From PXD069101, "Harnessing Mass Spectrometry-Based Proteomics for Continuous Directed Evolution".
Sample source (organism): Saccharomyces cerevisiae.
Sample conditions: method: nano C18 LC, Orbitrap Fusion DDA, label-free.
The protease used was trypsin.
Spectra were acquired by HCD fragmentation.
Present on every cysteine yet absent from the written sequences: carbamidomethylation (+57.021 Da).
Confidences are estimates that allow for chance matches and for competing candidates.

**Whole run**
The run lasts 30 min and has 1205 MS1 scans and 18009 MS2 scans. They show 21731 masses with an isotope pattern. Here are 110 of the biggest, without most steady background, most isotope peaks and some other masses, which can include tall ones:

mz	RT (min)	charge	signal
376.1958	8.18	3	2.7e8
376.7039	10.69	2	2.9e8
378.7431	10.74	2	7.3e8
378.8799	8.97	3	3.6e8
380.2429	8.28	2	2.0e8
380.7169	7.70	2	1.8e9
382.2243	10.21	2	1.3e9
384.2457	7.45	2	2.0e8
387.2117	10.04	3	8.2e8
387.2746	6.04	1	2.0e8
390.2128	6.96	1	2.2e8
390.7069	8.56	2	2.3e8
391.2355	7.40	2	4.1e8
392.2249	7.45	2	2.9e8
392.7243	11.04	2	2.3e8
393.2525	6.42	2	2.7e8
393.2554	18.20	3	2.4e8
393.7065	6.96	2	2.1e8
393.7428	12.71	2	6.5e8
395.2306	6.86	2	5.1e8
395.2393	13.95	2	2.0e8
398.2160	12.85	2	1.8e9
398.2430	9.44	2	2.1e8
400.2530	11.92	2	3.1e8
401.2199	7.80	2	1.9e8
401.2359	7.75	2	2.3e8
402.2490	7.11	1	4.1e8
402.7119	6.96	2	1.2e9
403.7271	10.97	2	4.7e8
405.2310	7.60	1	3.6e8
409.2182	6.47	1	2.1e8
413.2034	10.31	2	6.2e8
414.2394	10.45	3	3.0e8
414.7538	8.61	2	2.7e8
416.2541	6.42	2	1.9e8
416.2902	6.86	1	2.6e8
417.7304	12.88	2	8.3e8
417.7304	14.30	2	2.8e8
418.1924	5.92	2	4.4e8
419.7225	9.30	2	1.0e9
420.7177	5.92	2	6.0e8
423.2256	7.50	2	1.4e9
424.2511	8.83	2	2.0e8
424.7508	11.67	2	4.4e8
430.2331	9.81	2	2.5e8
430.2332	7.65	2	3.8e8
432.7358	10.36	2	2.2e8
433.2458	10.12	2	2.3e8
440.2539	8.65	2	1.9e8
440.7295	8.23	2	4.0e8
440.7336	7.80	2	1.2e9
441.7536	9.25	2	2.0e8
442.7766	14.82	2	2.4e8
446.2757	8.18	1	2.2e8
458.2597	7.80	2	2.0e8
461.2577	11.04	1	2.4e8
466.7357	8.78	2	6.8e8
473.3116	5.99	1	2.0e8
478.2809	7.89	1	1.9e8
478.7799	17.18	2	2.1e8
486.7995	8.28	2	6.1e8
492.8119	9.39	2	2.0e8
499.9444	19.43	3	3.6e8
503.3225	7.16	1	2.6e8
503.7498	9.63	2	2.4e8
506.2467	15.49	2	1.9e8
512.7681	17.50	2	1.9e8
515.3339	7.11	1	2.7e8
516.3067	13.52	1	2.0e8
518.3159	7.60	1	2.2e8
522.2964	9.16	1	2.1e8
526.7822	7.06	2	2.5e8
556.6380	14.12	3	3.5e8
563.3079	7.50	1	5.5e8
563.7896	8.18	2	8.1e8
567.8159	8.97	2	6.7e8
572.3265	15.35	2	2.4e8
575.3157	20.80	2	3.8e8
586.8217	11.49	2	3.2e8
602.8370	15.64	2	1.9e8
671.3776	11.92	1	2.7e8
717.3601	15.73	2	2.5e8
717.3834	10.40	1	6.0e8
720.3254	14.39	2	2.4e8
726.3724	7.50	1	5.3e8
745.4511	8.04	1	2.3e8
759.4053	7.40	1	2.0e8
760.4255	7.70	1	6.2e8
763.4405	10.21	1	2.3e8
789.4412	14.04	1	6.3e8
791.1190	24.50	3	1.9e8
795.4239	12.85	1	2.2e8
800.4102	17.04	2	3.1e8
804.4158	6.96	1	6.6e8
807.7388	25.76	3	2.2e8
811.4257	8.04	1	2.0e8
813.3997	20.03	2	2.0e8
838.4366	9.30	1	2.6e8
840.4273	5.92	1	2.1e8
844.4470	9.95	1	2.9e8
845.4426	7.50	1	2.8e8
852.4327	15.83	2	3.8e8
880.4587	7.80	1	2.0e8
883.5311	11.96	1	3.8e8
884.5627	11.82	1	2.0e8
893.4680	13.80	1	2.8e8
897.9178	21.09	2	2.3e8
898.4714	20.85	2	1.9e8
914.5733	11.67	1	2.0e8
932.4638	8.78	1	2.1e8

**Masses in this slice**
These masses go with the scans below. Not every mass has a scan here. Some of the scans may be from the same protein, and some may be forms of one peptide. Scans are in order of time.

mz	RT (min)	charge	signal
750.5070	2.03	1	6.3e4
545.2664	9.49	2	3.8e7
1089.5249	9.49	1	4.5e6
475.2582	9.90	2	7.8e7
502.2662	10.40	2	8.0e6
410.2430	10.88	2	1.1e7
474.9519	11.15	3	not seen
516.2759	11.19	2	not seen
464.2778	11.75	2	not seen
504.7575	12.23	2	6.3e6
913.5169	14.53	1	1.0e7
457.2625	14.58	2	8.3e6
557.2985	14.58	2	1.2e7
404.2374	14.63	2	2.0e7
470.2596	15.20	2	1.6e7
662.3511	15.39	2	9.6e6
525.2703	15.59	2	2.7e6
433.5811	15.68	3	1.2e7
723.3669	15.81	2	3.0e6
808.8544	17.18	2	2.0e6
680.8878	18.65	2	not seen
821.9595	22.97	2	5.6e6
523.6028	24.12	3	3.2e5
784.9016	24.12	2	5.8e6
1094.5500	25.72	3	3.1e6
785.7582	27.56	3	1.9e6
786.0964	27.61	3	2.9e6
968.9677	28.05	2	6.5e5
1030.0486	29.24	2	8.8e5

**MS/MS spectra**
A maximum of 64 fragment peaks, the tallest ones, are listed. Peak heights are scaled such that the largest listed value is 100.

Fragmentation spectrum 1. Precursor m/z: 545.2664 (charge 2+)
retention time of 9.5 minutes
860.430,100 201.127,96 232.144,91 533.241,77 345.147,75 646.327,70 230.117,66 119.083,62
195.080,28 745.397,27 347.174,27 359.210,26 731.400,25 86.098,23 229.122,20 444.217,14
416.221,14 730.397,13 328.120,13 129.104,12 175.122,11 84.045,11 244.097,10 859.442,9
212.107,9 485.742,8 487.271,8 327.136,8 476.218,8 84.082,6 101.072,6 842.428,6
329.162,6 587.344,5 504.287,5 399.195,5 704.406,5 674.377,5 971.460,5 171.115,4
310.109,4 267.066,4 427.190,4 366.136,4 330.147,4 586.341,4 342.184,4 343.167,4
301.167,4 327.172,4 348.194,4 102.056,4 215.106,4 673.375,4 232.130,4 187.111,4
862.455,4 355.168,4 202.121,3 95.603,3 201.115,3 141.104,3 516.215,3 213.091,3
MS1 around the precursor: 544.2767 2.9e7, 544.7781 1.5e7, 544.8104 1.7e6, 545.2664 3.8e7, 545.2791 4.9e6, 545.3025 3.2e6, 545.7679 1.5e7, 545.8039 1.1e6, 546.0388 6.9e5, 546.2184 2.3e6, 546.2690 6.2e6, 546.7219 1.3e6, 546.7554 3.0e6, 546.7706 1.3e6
Interpreted peaks: y8 (860.430), y2 (232.144), y5 (533.241), b3 (345.147), y6 (646.327), b2 (230.117), y7 (745.397), y3 (347.174), L/I immonium (86.098), b4 (444.217), a4 (416.221), b3-NH3 (328.120), y1 (175.122), E-H2O immonium (84.045), int(QD) (244.097), b2-H2O (212.107), y9-H2O²⁺ (485.742), b3-H2O (327.136), y4 (476.218), Q immonium (101.072), y3-H2O (329.162), y9-NH3 (971.460), int(LG) (171.115), b4-NH3 (427.190), y3-NH3 (330.147), int(QDV) (343.167), E immonium (102.056), int(DV) (215.106), int(DV-CO) (187.111), a2 (202.121), y5-NH3 (516.215), b2-NH3 (213.091)
Suggested sequence: TQDVLGEN(+0.98)GR - 99%
From: Small ribosomal subunit protein uS3 (RPS3, P05750)

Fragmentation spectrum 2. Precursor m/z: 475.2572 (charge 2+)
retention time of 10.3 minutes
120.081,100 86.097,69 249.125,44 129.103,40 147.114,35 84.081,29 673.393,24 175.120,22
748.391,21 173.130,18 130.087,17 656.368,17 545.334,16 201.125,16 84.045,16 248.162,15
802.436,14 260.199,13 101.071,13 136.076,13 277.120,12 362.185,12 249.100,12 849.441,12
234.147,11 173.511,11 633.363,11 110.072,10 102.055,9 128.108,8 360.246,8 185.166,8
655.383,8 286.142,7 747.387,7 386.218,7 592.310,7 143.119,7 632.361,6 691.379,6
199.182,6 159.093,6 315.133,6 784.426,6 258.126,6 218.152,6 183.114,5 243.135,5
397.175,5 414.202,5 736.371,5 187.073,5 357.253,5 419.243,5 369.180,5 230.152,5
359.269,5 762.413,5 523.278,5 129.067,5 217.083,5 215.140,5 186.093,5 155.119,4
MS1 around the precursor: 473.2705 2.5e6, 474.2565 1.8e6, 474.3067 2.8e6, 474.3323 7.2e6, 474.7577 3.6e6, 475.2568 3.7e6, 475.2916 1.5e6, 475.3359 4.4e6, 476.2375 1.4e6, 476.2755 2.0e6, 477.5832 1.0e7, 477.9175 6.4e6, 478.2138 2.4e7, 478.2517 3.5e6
Interpreted peaks: F immonium (120.081), L/I immonium (86.097), a2 (249.125), y1-H2O (129.103), y1 (147.114), K-NH3 immonium (84.081), y6 (673.393), y1-NH3 (130.087), y6-NH3 (656.368), y5 (545.334), E-H2O immonium (84.045), y7 (802.436), y2 (260.199), Q immonium (101.071), b2 (277.120), E immonium (102.055), y6-H2O (655.383), int(GEV) (286.142), int(EQG) (315.133), y7-H2O (784.426), int(QGEV) (414.202), int(GE) (187.073), y3 (359.269)
Suggested sequence: FEQGEVIK - 99%
From: Damage-control phosphatase YMR027W (YMR027W, Q04371)

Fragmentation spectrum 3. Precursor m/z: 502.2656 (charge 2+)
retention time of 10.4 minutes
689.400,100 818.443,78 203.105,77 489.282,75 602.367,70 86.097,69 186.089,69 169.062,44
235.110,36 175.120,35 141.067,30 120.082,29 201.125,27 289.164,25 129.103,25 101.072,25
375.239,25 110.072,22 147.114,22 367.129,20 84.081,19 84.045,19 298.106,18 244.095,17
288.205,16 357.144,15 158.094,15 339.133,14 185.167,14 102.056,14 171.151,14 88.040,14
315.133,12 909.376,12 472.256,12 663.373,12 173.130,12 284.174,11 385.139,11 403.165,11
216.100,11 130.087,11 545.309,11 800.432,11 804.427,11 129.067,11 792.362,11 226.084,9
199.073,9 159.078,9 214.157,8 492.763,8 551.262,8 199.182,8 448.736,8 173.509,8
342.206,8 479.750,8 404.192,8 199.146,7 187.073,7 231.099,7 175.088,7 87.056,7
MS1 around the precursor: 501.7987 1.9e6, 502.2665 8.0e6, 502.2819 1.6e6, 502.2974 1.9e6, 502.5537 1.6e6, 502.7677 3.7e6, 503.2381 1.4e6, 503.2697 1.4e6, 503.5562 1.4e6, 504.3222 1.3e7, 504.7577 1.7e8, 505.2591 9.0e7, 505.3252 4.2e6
Interpreted peaks: y6 (689.400), y7 (818.443), y4 (489.282), y5 (602.367), L/I immonium (86.097), b2 (186.089), b2-NH3 (169.062), y1 (175.120), int(SL) (201.125), y3 (375.239), E-H2O immonium (84.045), b3-NH3 (298.106), int(NE) (244.095), y2 (288.205), a2 (158.094), E immonium (102.056), b3 (315.133), y4-NH3 (472.256), int(SL-CO) (173.130), b4-NH3 (385.139), int(NE-CO) (216.100), y7-H2O (800.432), int(NE-H2O) (226.084), N immonium (87.056)
Suggested sequence: ANESLNSLR - 99%
From: Protein SCP160 (SCP160, P06105)

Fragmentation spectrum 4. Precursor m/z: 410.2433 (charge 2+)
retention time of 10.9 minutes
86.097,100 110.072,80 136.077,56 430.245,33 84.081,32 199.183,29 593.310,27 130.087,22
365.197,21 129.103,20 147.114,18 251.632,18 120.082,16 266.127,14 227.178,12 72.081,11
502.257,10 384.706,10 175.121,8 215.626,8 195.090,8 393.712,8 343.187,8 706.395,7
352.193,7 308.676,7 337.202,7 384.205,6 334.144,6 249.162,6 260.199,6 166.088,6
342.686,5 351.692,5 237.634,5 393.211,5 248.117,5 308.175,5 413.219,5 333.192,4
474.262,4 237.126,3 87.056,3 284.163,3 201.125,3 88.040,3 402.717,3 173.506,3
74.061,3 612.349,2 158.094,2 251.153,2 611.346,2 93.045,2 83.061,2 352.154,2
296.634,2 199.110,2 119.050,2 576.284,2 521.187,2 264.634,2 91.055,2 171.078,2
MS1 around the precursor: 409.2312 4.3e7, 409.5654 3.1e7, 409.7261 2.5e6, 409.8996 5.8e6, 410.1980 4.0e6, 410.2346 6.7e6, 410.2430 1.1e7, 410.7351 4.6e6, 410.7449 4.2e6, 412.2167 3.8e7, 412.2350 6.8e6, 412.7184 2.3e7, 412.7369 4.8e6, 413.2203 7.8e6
Interpreted peaks: L/I immonium (86.097), Y immonium (136.077), y4 (430.245), a2 (199.183), y5 (593.310), b2 (227.178), y1 (175.121), y4²⁺ (215.626), y6 (706.395), y4-NH3 (413.219), y3 (333.192), T immonium (74.061), y1-NH3 (158.094), int(PT) (199.110), y5-NH3 (576.284)
Suggested sequence: ILYPTGR - 98%
From: Threonine synthase (THR4, P16120)

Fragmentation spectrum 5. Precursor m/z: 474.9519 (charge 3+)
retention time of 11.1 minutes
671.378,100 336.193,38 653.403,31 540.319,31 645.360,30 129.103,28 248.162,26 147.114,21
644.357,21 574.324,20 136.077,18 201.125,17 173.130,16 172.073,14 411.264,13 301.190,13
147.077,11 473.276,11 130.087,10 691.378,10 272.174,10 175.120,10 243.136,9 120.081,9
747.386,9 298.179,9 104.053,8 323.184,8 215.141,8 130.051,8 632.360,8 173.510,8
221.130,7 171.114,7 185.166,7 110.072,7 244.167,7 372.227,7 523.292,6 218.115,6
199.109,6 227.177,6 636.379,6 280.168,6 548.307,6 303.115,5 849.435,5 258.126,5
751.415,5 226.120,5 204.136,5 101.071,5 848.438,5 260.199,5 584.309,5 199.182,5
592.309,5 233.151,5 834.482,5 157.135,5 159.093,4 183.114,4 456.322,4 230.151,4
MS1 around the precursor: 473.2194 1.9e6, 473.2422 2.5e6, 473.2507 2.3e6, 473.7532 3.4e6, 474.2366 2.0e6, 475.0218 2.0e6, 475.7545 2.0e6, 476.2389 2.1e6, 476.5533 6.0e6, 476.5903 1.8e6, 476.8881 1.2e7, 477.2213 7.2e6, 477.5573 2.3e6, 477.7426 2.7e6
Interpreted peaks: y7 (671.378), y7²⁺ (336.193), b6 (653.403), b5 (540.319), y1-H2O (129.103), y1 (147.114), y6 (574.324), int(TV) (201.125), int(TV-CO) (173.130), int(PTVL) (411.264), y3 (301.190), y5 (473.276), y1-NH3 (130.087), int(PTV) (298.179), b4²⁺ (221.130), int(PT-CO) (171.114), y2 (244.167), y4 (372.227), b5-NH3 (523.292), int(PT) (199.109), b6-NH3 (636.379), int(PTV-H2O) (280.168), b2-NH3 (226.120), int(TV-H2O) (183.114)
Suggested sequence: NKPTVLVPTTAGPK - 99%
From: Saccharopine dehydrogenase [NAD(+), L-lysine-forming] (LYS1, P38998)

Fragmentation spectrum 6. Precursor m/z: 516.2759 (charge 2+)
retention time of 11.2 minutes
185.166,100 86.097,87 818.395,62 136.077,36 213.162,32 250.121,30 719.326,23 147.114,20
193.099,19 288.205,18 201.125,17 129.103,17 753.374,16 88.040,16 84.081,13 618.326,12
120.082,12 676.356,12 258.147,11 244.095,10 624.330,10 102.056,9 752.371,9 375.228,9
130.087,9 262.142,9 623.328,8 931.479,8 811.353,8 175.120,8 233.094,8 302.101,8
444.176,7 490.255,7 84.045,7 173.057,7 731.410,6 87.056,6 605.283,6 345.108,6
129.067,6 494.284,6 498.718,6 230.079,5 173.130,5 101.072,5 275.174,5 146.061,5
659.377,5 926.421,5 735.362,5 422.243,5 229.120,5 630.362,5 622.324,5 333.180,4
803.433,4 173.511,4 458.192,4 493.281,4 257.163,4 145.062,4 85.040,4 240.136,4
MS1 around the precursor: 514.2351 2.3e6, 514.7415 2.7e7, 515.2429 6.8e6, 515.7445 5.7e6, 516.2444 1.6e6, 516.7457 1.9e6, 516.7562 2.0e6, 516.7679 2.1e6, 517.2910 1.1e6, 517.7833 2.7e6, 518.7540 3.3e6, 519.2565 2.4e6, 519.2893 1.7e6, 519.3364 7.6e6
Interpreted peaks: a2 (185.166), L/I immonium (86.097), y7 (818.395), b2 (213.162), y6 (719.326), y1 (147.114), int(DL-CO) (201.125), y1-H2O (129.103), D immonium (88.040), K-NH3 immonium (84.081), y3 (375.228), y1-NH3 (130.087), y2 (262.142), y8 (931.479), int(VNDD) (444.176), y4 (490.255), N immonium (87.056), y5 (605.283), int(NDD) (345.108), int(ND) (230.079), int(DL) (229.120), int(NDDL) (458.192)
Suggested sequence: VIVNDDLDK picked at isotope +1 - 90%

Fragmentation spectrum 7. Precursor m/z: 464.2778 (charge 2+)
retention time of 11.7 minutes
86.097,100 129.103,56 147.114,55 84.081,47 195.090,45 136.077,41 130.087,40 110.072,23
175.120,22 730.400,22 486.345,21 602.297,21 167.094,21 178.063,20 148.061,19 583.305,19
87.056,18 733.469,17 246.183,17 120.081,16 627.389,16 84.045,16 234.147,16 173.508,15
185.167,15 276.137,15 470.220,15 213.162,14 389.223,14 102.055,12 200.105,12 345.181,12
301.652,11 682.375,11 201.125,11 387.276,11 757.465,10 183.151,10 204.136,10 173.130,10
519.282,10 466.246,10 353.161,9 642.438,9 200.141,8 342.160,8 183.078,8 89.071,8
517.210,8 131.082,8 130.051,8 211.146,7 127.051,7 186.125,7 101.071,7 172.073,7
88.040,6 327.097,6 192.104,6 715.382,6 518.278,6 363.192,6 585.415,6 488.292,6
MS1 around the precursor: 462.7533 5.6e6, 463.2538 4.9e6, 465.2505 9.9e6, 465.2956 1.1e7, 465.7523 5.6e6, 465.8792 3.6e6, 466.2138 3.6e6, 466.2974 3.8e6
Interpreted peaks: L/I immonium (86.097), y1-H2O (129.103), y1 (147.114), K-NH3 immonium (84.081), b2 (195.090), y1-NH3 (130.087), H immonium (110.072), a2 (167.094), b5 (583.305), y6 (733.469), y2 (246.183), F immonium (120.081), Q-NH3 immonium (84.045), b4 (470.220), int(FQL) (389.223), b6 (682.375), b3 (342.160), Q immonium (101.071), int(FQLV) (488.292)
Suggested sequence: GHFQLVVK - 99%
From: NADH-cytochrome b5 reductase 2 (MCR1, P36060)

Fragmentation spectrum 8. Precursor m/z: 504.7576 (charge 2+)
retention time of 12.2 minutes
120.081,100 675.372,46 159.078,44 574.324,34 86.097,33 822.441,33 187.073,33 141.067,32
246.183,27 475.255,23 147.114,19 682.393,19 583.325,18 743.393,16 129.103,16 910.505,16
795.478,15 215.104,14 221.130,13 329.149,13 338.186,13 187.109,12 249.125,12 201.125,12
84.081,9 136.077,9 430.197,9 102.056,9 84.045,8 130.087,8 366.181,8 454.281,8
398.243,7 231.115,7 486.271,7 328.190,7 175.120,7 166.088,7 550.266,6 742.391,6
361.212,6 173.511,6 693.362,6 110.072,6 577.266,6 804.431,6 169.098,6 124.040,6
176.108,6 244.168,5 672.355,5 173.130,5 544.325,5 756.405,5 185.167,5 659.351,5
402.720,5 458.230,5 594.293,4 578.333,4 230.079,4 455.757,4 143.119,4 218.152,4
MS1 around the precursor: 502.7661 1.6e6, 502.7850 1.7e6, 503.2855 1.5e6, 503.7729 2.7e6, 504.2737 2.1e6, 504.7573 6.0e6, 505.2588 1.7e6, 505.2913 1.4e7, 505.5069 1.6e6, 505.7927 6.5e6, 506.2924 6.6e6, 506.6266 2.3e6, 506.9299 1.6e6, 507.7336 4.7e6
Interpreted peaks: F immonium (120.081), y6 (675.372), a2 (159.078), y5 (574.324), y7 (822.441), b2 (187.073), y2 (246.183), y4 (475.255), y1 (147.114), y1-H2O (129.103), int(DV) (215.104), int(FT-CO) (221.130), int(VND) (329.149), y6²⁺ (338.186), int(DV-CO) (187.109), int(FT) (249.125), int(TV) (201.125), K-NH3 immonium (84.081), int(TVND) (430.197), E immonium (102.056), E-H2O immonium (84.045), y1-NH3 (130.087), int(FT-H2O) (231.115), y3 (361.212), y7-H2O (804.431), int(TV-CO) (173.130), y7-H2O²⁺ (402.720), y4-NH3 (458.230), int(ND) (230.079)
Suggested sequence: GEFTVNDVK - 99%
From: Imidazole glycerol phosphate synthase hisHF (HIS7, P33734)

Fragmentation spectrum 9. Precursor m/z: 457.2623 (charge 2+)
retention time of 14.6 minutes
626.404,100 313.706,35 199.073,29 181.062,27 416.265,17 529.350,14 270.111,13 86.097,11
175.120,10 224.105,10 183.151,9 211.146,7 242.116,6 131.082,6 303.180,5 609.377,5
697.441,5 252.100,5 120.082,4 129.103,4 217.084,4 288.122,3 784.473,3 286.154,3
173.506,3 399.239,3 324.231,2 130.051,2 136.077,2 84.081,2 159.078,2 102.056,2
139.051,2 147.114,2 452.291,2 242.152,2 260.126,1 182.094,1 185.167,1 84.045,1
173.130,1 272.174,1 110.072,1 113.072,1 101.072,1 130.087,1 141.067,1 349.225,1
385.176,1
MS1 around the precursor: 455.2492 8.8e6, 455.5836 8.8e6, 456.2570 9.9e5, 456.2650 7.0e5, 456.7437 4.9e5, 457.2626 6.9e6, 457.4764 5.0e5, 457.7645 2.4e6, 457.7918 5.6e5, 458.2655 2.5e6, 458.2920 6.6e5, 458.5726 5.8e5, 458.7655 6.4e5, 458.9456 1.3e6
Interpreted peaks: y5 (626.404), y5²⁺ (313.706), b2-H2O (199.073), y3 (416.265), y4 (529.350), b3-H2O (270.111), L/I immonium (86.097), y1 (175.120), int(PL-CO) (183.151), int(PL) (211.146), int(SA-CO) (131.082), y2 (303.180), y5-NH3 (609.377), y6 (697.441), b2 (217.084), b3 (288.122), y7 (784.473), y2-NH3 (286.154), y3-NH3 (399.239), int(PLL) (324.231), b1 (130.051), int(SA) (159.078), a1 (102.056), int(PLLQ) (452.291), int(LQ) (242.152), a3 (260.126), Q-NH3 immonium (84.045), Q immonium (101.072), int(SA-H2O) (141.067), y6²⁺ (349.225), b4 (385.176)
Suggested sequence: (+42.01)-SSAPLLQR - 99%
From: Vacuolar transporter chaperone complex subunit 1 (VTC1, P40046)

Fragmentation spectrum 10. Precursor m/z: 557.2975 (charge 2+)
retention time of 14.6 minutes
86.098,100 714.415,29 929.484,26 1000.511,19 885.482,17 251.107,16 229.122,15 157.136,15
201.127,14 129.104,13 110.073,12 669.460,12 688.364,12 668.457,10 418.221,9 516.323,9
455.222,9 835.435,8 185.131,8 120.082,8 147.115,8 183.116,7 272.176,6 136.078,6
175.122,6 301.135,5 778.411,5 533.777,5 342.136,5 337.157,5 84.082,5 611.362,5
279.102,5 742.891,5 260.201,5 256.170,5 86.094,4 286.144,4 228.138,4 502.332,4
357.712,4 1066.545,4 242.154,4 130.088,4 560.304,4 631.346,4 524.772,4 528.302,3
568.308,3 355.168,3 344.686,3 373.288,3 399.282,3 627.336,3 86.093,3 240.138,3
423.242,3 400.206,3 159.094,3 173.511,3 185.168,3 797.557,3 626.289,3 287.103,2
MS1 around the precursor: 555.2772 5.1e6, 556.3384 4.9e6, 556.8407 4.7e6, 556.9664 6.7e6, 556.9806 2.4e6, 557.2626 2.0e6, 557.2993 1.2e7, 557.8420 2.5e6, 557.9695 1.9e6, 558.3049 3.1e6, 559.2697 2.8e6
Interpreted peaks: L/I immonium (86.098), y6 (714.415), y9 (1000.511), y8 (885.482), b2 (229.122), a2 (201.127), y1-H2O (129.104), int(PDEL) (455.222), y1 (147.115), int(PDE) (342.136), K-NH3 immonium (84.082), y2 (260.201), b3 (286.144), y4 (502.332), y6²⁺ (357.712), y1-NH3 (130.088), int(PDELI) (568.308), y3 (373.288), int(DGN) (287.103)
Suggested sequence: IDGNPDELIK - 99%
From: Proteasome subunit alpha type-6 (PRE5, P40302)

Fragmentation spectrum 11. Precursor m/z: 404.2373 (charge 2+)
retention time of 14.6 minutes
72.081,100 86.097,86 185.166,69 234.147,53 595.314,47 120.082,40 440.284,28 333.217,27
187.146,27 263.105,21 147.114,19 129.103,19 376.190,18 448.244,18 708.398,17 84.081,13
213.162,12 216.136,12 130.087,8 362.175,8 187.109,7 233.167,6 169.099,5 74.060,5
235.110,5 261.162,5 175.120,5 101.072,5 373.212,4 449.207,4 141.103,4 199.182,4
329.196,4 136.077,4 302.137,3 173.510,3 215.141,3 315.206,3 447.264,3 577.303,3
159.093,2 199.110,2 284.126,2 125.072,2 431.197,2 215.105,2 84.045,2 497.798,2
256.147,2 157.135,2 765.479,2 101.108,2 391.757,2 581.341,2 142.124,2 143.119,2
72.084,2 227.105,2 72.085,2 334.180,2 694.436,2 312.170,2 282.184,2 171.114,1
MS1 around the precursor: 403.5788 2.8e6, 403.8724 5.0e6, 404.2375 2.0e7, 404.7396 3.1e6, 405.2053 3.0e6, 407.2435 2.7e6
Interpreted peaks: V immonium (72.081), L/I immonium (86.097), a2 (185.166), y2 (234.147), y5 (595.314), F immonium (120.082), y3 (333.217), int(FD) (263.105), y1 (147.114), y1-H2O (129.103), int(LFD) (376.190), y4 (448.244), y6 (708.398), K-NH3 immonium (84.081), b2 (213.162), y2-H2O (216.136), y1-NH3 (130.087), int(FDV) (362.175), int(VS) (187.109), int(LF-CO) (233.167), int(VS-H2O) (169.099), int(FD-CO) (235.110), int(LF) (261.162), int(FDVS) (449.207), int(DVS) (302.137), y3-H2O (315.206), y5-H2O (577.303), int(DVS-H2O) (284.126), int(DV) (215.105), K immonium (101.108)
Suggested sequence: VLFDVSK - 99%
From: ATP synthase subunit 4, mitochondrial (ATP4, P05626)

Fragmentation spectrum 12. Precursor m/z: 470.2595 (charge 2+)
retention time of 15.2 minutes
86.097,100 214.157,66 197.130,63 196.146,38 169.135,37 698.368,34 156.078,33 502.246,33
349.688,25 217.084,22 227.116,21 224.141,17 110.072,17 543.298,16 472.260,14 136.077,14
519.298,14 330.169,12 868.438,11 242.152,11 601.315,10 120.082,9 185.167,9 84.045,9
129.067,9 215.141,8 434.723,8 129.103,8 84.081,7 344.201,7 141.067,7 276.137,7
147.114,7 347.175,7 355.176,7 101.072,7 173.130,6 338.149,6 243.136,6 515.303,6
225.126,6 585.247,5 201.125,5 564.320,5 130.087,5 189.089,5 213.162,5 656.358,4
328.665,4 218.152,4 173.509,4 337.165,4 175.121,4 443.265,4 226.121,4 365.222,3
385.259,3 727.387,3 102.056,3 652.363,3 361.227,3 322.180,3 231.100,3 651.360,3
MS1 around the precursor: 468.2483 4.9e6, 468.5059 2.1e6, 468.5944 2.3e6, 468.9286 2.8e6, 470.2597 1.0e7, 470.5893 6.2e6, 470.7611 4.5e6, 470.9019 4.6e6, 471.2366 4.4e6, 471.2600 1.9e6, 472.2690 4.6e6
Interpreted peaks: L/I immonium (86.097), a2 (214.157), int(PV) (197.130), int(PV-CO) (169.135), y6 (698.368), y1 (156.078), y4 (502.246), y6²⁺ (349.688), y2 (227.116), b2-H2O (224.141), H immonium (110.072), int(PVFQA) (543.298), int(PVFQ) (472.260), b2 (242.152), y5 (601.315), F immonium (120.082), Q-NH3 immonium (84.045), int(PVF) (344.201), int(FQ) (276.137), int(FQA) (347.175), y3 (355.176), a1 (101.072), y3-NH3 (338.149), b2-NH3 (225.126), y3-H2O (337.165), b3-NH3 (322.180)
Suggested sequence: QLPVFQAH - 99%
From: Reticulon-like protein 1 (RTN1, Q04947)

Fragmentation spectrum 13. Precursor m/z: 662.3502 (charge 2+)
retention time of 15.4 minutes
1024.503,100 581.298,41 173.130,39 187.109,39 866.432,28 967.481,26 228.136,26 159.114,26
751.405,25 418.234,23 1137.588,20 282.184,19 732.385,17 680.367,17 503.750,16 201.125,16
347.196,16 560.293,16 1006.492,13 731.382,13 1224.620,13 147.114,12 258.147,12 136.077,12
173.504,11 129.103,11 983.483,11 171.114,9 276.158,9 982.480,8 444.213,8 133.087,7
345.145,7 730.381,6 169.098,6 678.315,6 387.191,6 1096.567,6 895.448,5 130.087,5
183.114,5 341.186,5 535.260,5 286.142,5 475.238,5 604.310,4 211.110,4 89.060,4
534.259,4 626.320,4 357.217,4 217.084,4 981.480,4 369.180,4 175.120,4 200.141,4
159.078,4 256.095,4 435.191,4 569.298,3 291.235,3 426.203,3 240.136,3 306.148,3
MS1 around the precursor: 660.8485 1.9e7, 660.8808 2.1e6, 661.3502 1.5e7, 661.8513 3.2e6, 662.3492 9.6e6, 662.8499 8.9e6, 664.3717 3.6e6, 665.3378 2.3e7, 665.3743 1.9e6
Interpreted peaks: y10 (1024.503), y5 (581.298), int(SI-CO) (173.130), b2 (187.109), y8 (866.432), y9 (967.481), a2 (159.114), y7 (751.405), y4 (418.234), y11 (1137.588), b3-H2O (282.184), y6 (680.367), y10-H2O²⁺ (503.750), int(SI) (201.125), y3 (347.196), y11-H2O²⁺ (560.293), y10-H2O (1006.492), y12 (1224.620), y1 (147.114), y2-H2O (258.147), Y immonium (136.077), y1-H2O (129.103), int(IG) (171.114), y2 (276.158), int(GTDA) (345.145), b2-H2O (169.098), int(IGTD) (387.191), y1-NH3 (130.087), int(SI-H2O) (183.114), int(DAV) (286.142), y9-H2O²⁺ (475.238), b7-H2O (626.320), b4 (357.217), int(TD) (217.084), int(GT) (159.078), int(YAAE) (435.191), y11²⁺ (569.298), int(YAA) (306.148)
Suggested sequence: VSIGTDAVYAAEK - 99%
From: Imidazole glycerol phosphate synthase hisHF (HIS7, P33734)

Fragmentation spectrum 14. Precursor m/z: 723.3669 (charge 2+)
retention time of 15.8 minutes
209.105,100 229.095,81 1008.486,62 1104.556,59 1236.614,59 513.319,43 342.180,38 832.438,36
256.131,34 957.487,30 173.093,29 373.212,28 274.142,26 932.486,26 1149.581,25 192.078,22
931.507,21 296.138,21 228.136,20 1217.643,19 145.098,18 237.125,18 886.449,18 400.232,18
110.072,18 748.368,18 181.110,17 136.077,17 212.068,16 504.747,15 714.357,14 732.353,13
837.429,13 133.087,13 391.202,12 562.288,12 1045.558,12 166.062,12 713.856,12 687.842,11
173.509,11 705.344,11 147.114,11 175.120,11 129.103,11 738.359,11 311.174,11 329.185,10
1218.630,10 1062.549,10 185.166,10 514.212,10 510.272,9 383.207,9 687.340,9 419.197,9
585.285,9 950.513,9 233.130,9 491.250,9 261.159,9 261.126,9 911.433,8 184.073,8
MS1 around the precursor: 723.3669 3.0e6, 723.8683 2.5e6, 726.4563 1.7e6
Interpreted peaks: b2 (229.095), y9 (1104.556), b3 (342.180), y8 (957.487), y3 (373.212), y10 (1217.643), y7 (886.449), H immonium (110.072), b2-NH3 (212.068), precursor-H2O²⁺ (714.357), y1 (147.114), y1-H2O (129.103), y4 (510.272)
Suggested sequence: NNIFATQFHPEK - 98%
From: Imidazole glycerol phosphate synthase hisHF (HIS7, P33734)

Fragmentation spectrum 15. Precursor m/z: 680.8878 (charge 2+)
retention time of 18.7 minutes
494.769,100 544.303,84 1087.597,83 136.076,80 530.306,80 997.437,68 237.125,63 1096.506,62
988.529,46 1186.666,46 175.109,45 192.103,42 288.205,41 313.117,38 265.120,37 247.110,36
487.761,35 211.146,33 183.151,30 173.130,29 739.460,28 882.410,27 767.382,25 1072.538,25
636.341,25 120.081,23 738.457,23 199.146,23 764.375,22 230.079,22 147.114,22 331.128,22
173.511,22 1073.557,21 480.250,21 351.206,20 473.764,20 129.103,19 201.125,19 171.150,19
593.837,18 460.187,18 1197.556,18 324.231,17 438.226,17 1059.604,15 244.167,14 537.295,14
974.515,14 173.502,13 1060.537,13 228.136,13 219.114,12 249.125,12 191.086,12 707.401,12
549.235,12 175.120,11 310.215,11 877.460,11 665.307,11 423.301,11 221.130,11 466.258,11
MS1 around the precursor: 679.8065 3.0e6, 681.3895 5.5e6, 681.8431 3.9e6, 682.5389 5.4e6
Interpreted peaks: b11²⁺ (494.769), b12²⁺ (544.303), b12 (1087.597), b11 (988.529), b13 (1186.666), y2 (175.109), b2 (211.146), a2 (183.151), b13²⁺ (593.837), b3 (324.231), a12 (1059.604), int(AGV) (228.136), int(PLV) (310.215), b4 (423.301), b10²⁺ (466.258)
Suggested sequence: LPLVGGHEGAGVVVG - 99%
From: Alcohol dehydrogenase 1 (ADH1, P00330) (or a close relative)

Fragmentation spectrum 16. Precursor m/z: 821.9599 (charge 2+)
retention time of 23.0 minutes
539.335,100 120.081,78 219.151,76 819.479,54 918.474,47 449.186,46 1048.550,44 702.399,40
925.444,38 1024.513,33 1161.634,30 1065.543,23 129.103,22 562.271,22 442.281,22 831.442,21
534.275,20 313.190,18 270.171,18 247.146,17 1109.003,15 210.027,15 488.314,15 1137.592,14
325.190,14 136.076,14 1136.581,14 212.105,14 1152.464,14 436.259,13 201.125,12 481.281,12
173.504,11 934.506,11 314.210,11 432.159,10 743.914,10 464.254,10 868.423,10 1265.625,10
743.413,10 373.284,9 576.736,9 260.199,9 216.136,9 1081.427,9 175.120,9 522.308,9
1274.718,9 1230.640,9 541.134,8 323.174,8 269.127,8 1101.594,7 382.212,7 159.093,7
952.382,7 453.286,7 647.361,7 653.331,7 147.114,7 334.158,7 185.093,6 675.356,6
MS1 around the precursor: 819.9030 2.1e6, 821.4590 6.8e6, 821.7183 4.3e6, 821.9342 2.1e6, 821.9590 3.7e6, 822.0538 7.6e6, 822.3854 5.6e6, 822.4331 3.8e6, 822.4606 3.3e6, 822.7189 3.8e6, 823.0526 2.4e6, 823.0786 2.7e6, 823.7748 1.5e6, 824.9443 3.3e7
Interpreted peaks: y1-H2O (129.103), b2 (201.125), b3 (314.210), y2 (260.199), y11 (1230.640), y10 (1101.594), y1 (147.114)
Suggested sequence: SLIVESVNLADNQLK - 75%
From: mRNA export factor MEX67 (MEX67, Q99257), if the peptide is right

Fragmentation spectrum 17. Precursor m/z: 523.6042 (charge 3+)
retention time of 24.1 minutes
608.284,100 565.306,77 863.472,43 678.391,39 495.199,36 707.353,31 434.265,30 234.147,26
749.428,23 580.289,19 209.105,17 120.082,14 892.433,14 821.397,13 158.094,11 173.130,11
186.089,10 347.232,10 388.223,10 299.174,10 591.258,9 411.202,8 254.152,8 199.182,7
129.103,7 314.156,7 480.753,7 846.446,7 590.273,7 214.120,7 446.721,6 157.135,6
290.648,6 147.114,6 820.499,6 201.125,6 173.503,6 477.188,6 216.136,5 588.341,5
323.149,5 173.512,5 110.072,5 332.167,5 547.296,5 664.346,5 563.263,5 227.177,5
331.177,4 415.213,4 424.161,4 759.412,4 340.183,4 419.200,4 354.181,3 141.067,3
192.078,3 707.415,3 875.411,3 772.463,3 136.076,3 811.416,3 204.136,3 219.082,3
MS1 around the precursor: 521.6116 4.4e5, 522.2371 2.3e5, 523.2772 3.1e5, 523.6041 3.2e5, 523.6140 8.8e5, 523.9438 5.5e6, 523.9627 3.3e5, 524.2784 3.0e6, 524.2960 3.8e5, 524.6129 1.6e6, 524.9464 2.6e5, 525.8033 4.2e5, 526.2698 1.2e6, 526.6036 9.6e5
Interpreted peaks: F immonium (120.082), a2 (158.094), b2 (186.089), y1-H2O (129.103), y1 (147.114), y2-NH3 (201.125), y7 (664.346), y8 (811.416)
Suggested sequence: NAPGSFALFGGNAFAK - 90%
From: Mitochondrial GTP/GDP carrier protein 1 (GGC1, P38988)

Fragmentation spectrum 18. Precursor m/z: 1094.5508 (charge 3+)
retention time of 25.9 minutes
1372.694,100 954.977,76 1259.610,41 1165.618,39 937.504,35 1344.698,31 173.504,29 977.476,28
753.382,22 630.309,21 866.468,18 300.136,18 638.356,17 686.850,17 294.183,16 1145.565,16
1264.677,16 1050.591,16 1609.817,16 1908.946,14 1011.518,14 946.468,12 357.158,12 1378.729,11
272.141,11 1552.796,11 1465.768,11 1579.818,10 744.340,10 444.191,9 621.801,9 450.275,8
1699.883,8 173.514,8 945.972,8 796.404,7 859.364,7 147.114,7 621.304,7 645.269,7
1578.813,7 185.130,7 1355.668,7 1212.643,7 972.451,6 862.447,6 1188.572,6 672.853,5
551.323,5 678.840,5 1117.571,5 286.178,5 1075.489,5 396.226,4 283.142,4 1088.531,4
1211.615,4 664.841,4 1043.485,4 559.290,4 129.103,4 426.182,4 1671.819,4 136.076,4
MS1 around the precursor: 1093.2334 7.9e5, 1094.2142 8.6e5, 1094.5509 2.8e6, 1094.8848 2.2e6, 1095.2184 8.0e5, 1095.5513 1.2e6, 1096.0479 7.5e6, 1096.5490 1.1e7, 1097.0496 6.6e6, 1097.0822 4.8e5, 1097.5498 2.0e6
Interpreted peaks: none made
Suggested sequence: no confident match

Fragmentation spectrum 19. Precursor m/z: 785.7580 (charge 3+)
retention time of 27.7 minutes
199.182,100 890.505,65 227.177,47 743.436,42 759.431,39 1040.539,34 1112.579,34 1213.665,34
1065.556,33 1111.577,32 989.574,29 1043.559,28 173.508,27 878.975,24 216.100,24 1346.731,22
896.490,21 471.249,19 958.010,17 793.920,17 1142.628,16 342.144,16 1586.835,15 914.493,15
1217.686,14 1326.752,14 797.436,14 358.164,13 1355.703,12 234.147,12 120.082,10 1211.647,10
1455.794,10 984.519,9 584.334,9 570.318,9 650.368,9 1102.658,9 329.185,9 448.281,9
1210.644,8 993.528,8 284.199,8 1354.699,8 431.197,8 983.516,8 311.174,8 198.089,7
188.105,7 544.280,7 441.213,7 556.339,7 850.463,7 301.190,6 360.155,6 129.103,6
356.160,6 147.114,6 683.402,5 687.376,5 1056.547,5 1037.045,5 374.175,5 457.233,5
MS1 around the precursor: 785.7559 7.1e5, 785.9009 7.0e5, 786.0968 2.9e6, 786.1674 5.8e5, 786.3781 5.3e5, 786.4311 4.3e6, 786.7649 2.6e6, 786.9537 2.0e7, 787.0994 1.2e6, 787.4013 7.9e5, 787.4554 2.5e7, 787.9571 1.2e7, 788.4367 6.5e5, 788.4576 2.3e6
Interpreted peaks: none made
Suggested sequence: unassigned

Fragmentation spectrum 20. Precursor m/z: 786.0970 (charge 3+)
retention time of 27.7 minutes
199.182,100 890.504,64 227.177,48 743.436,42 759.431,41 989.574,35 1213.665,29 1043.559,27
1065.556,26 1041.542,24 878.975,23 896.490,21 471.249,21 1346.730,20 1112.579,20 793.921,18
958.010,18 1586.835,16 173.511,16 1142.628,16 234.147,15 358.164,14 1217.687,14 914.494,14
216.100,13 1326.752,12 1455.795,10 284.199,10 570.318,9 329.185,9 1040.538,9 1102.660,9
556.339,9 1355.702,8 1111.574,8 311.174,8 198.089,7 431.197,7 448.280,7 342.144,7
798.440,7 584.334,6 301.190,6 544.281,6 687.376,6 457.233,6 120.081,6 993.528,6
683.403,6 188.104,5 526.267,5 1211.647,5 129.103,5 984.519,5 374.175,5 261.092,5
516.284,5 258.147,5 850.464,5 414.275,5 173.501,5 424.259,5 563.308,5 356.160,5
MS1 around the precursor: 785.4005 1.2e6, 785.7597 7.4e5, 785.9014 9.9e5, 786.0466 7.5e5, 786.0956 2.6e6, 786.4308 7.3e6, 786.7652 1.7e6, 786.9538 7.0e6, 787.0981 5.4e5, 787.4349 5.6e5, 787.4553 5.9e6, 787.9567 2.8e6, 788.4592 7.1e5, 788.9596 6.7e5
Interpreted peaks: a2 (199.182), b2 (227.177), y7 (759.431), y11 (1213.665), y9 (1043.559), y21²⁺ (1065.556), y16²⁺ (878.975), y8 (896.490), y14²⁺ (793.921), y18²⁺ (958.010), y14 (1586.835), y10 (1142.628), y2 (234.147), y17²⁺ (914.494), int(GSA) (216.100), y12 (1326.752), y13 (1455.795), b3 (284.199), int(LGSA) (329.185), int(GSA-H2O) (198.089), int(GIME) (431.197), y4 (448.280), F immonium (120.081), y19²⁺ (993.528), y1-H2O (129.103), y19-H2O²⁺ (984.519), int(IME) (374.175), int(ME) (261.092), int(LGS) (258.147), y15²⁺ (850.464), b5-H2O (424.259), y5 (563.308)
Suggested sequence: LLGSASAGIMEIAVFHPVDTISK - 99%
From: Mitochondrial GTP/GDP carrier protein 1 (GGC1, P38988)

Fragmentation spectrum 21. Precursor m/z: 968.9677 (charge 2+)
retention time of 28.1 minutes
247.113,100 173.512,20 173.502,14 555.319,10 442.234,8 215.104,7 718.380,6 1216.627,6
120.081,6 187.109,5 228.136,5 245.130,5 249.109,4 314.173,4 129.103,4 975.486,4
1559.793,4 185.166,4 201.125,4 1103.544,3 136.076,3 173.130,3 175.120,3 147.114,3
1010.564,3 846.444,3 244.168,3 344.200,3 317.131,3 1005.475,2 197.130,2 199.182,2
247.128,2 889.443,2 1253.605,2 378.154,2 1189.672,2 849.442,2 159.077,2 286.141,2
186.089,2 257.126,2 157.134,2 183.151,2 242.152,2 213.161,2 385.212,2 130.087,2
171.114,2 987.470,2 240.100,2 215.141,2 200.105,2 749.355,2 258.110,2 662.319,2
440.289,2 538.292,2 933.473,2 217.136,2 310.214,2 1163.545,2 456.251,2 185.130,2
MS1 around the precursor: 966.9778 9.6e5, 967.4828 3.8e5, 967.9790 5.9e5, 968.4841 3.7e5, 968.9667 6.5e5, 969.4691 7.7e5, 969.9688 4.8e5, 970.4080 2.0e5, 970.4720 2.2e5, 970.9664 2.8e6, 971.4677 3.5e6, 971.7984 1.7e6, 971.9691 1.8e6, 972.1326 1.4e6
Interpreted peaks: y2 (247.113), b5 (555.319), b4 (442.234), b2 (215.104), b6 (718.380), b10 (1216.627), a2 (187.109), int(VQ) (228.136), b3 (314.173), b8 (975.486), b14 (1559.793), int(LS) (201.125), b9 (1103.544), Y immonium (136.076), int(LS-CO) (173.130), b7 (846.444), int(QGM) (317.131), y3 (378.154), int(SA) (159.077), int(QG) (186.089), int(AQG) (257.126), int(QL) (242.152), int(QE-H2O) (240.100), int(AQ) (200.105), int(QE) (258.110), int(VVQL) (440.289), b5-NH3 (538.292)
Suggested sequence: DVVQLYQEQLSAQGMPM - 99%
From: Glucokinase-1 (GLK1, P17709)

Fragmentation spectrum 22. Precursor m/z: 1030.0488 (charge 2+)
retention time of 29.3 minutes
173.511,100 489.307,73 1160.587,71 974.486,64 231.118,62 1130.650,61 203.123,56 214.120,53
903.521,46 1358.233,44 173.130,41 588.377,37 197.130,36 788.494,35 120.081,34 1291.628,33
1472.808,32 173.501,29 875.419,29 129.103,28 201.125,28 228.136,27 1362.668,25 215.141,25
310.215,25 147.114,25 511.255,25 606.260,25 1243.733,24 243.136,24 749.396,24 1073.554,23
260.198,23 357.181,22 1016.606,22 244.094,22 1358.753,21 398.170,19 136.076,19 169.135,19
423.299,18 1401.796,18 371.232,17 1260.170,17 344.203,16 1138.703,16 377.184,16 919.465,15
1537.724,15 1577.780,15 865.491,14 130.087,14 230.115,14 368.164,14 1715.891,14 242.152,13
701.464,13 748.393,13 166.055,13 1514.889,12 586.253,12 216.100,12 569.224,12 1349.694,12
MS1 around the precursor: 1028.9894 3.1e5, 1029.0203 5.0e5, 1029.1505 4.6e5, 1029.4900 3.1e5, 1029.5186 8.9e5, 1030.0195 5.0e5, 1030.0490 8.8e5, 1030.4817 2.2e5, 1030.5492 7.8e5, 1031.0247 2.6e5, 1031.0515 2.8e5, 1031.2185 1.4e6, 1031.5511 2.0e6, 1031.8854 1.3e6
Interpreted peaks: y4 (489.307), b2 (231.118), y10 (1130.650), a2 (203.123), y8 (903.521), y5 (588.377), y7 (788.494), y13 (1472.808), y1-H2O (129.103), y1 (147.114), y11 (1243.733), y2 (260.198), int(LNE) (357.181), y9 (1016.606), y12 (1358.753), y3-NH3 (371.232), b3 (344.203), y1-NH3 (130.087), y15 (1715.891), y6 (701.464)
Suggested sequence: MVLNENDLNLDSIVTQLK - 99%
From: Peroxisomal biogenesis factor 3 (PEX3, P28795)

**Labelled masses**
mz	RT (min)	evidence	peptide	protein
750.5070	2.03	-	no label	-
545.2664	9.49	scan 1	TQDVLGEN(+0.98)GR	RPS3
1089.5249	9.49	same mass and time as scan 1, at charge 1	TQDVLGEN(+0.98)GR	RPS3
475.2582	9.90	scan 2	FEQGEVIK	YMR027W
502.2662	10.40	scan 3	ANESLNSLR	SCP160
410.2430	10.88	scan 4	ILYPTGR	THR4
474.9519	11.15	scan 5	NKPTVLVPTTAGPK	LYS1
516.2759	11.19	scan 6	VIVNDDLDK picked at isotope +1	-
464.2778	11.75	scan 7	GHFQLVVK	MCR1
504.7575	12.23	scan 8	GEFTVNDVK	HIS7
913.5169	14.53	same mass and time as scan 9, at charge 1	(+42.01)-SSAPLLQR	VTC1
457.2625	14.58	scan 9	(+42.01)-SSAPLLQR	VTC1
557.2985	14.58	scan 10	IDGNPDELIK	PRE5
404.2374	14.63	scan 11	VLFDVSK	ATP4
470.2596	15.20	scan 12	QLPVFQAH	RTN1
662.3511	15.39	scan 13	VSIGTDAVYAAEK	HIS7
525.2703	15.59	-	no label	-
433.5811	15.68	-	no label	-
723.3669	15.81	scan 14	NNIFATQFHPEK	HIS7
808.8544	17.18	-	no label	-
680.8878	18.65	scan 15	LPLVGGHEGAGVVVG	ADH1 (or a close relative)
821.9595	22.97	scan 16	SLIVESVNLADNQLK (uncertain)	MEX67, if the peptide is right
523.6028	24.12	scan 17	NAPGSFALFGGNAFAK	GGC1
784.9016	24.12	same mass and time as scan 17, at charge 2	NAPGSFALFGGNAFAK	GGC1
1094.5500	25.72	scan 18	no label	-
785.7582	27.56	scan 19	no label	-
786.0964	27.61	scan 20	LLGSASAGIMEIAVFHPVDTISK	GGC1
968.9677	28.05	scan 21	DVVQLYQEQLSAQGMPM	GLK1
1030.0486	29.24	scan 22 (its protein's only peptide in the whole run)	MVLNENDLNLDSIVTQLK	PEX3 (rests on one peptide)

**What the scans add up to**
- Scans 8, 13 and 14: 3 peptides of Imidazole glycerol phosphate synthase hisHF (HIS7, P33734). These scans cover residues 185-196, 361-373 and 529-537 of its 552 residues.
- Scans 17 and 20: 2 peptides of Mitochondrial GTP/GDP carrier protein 1 (GGC1, P38988). These scans cover residues 14-36 and 181-196 of its 300 residues.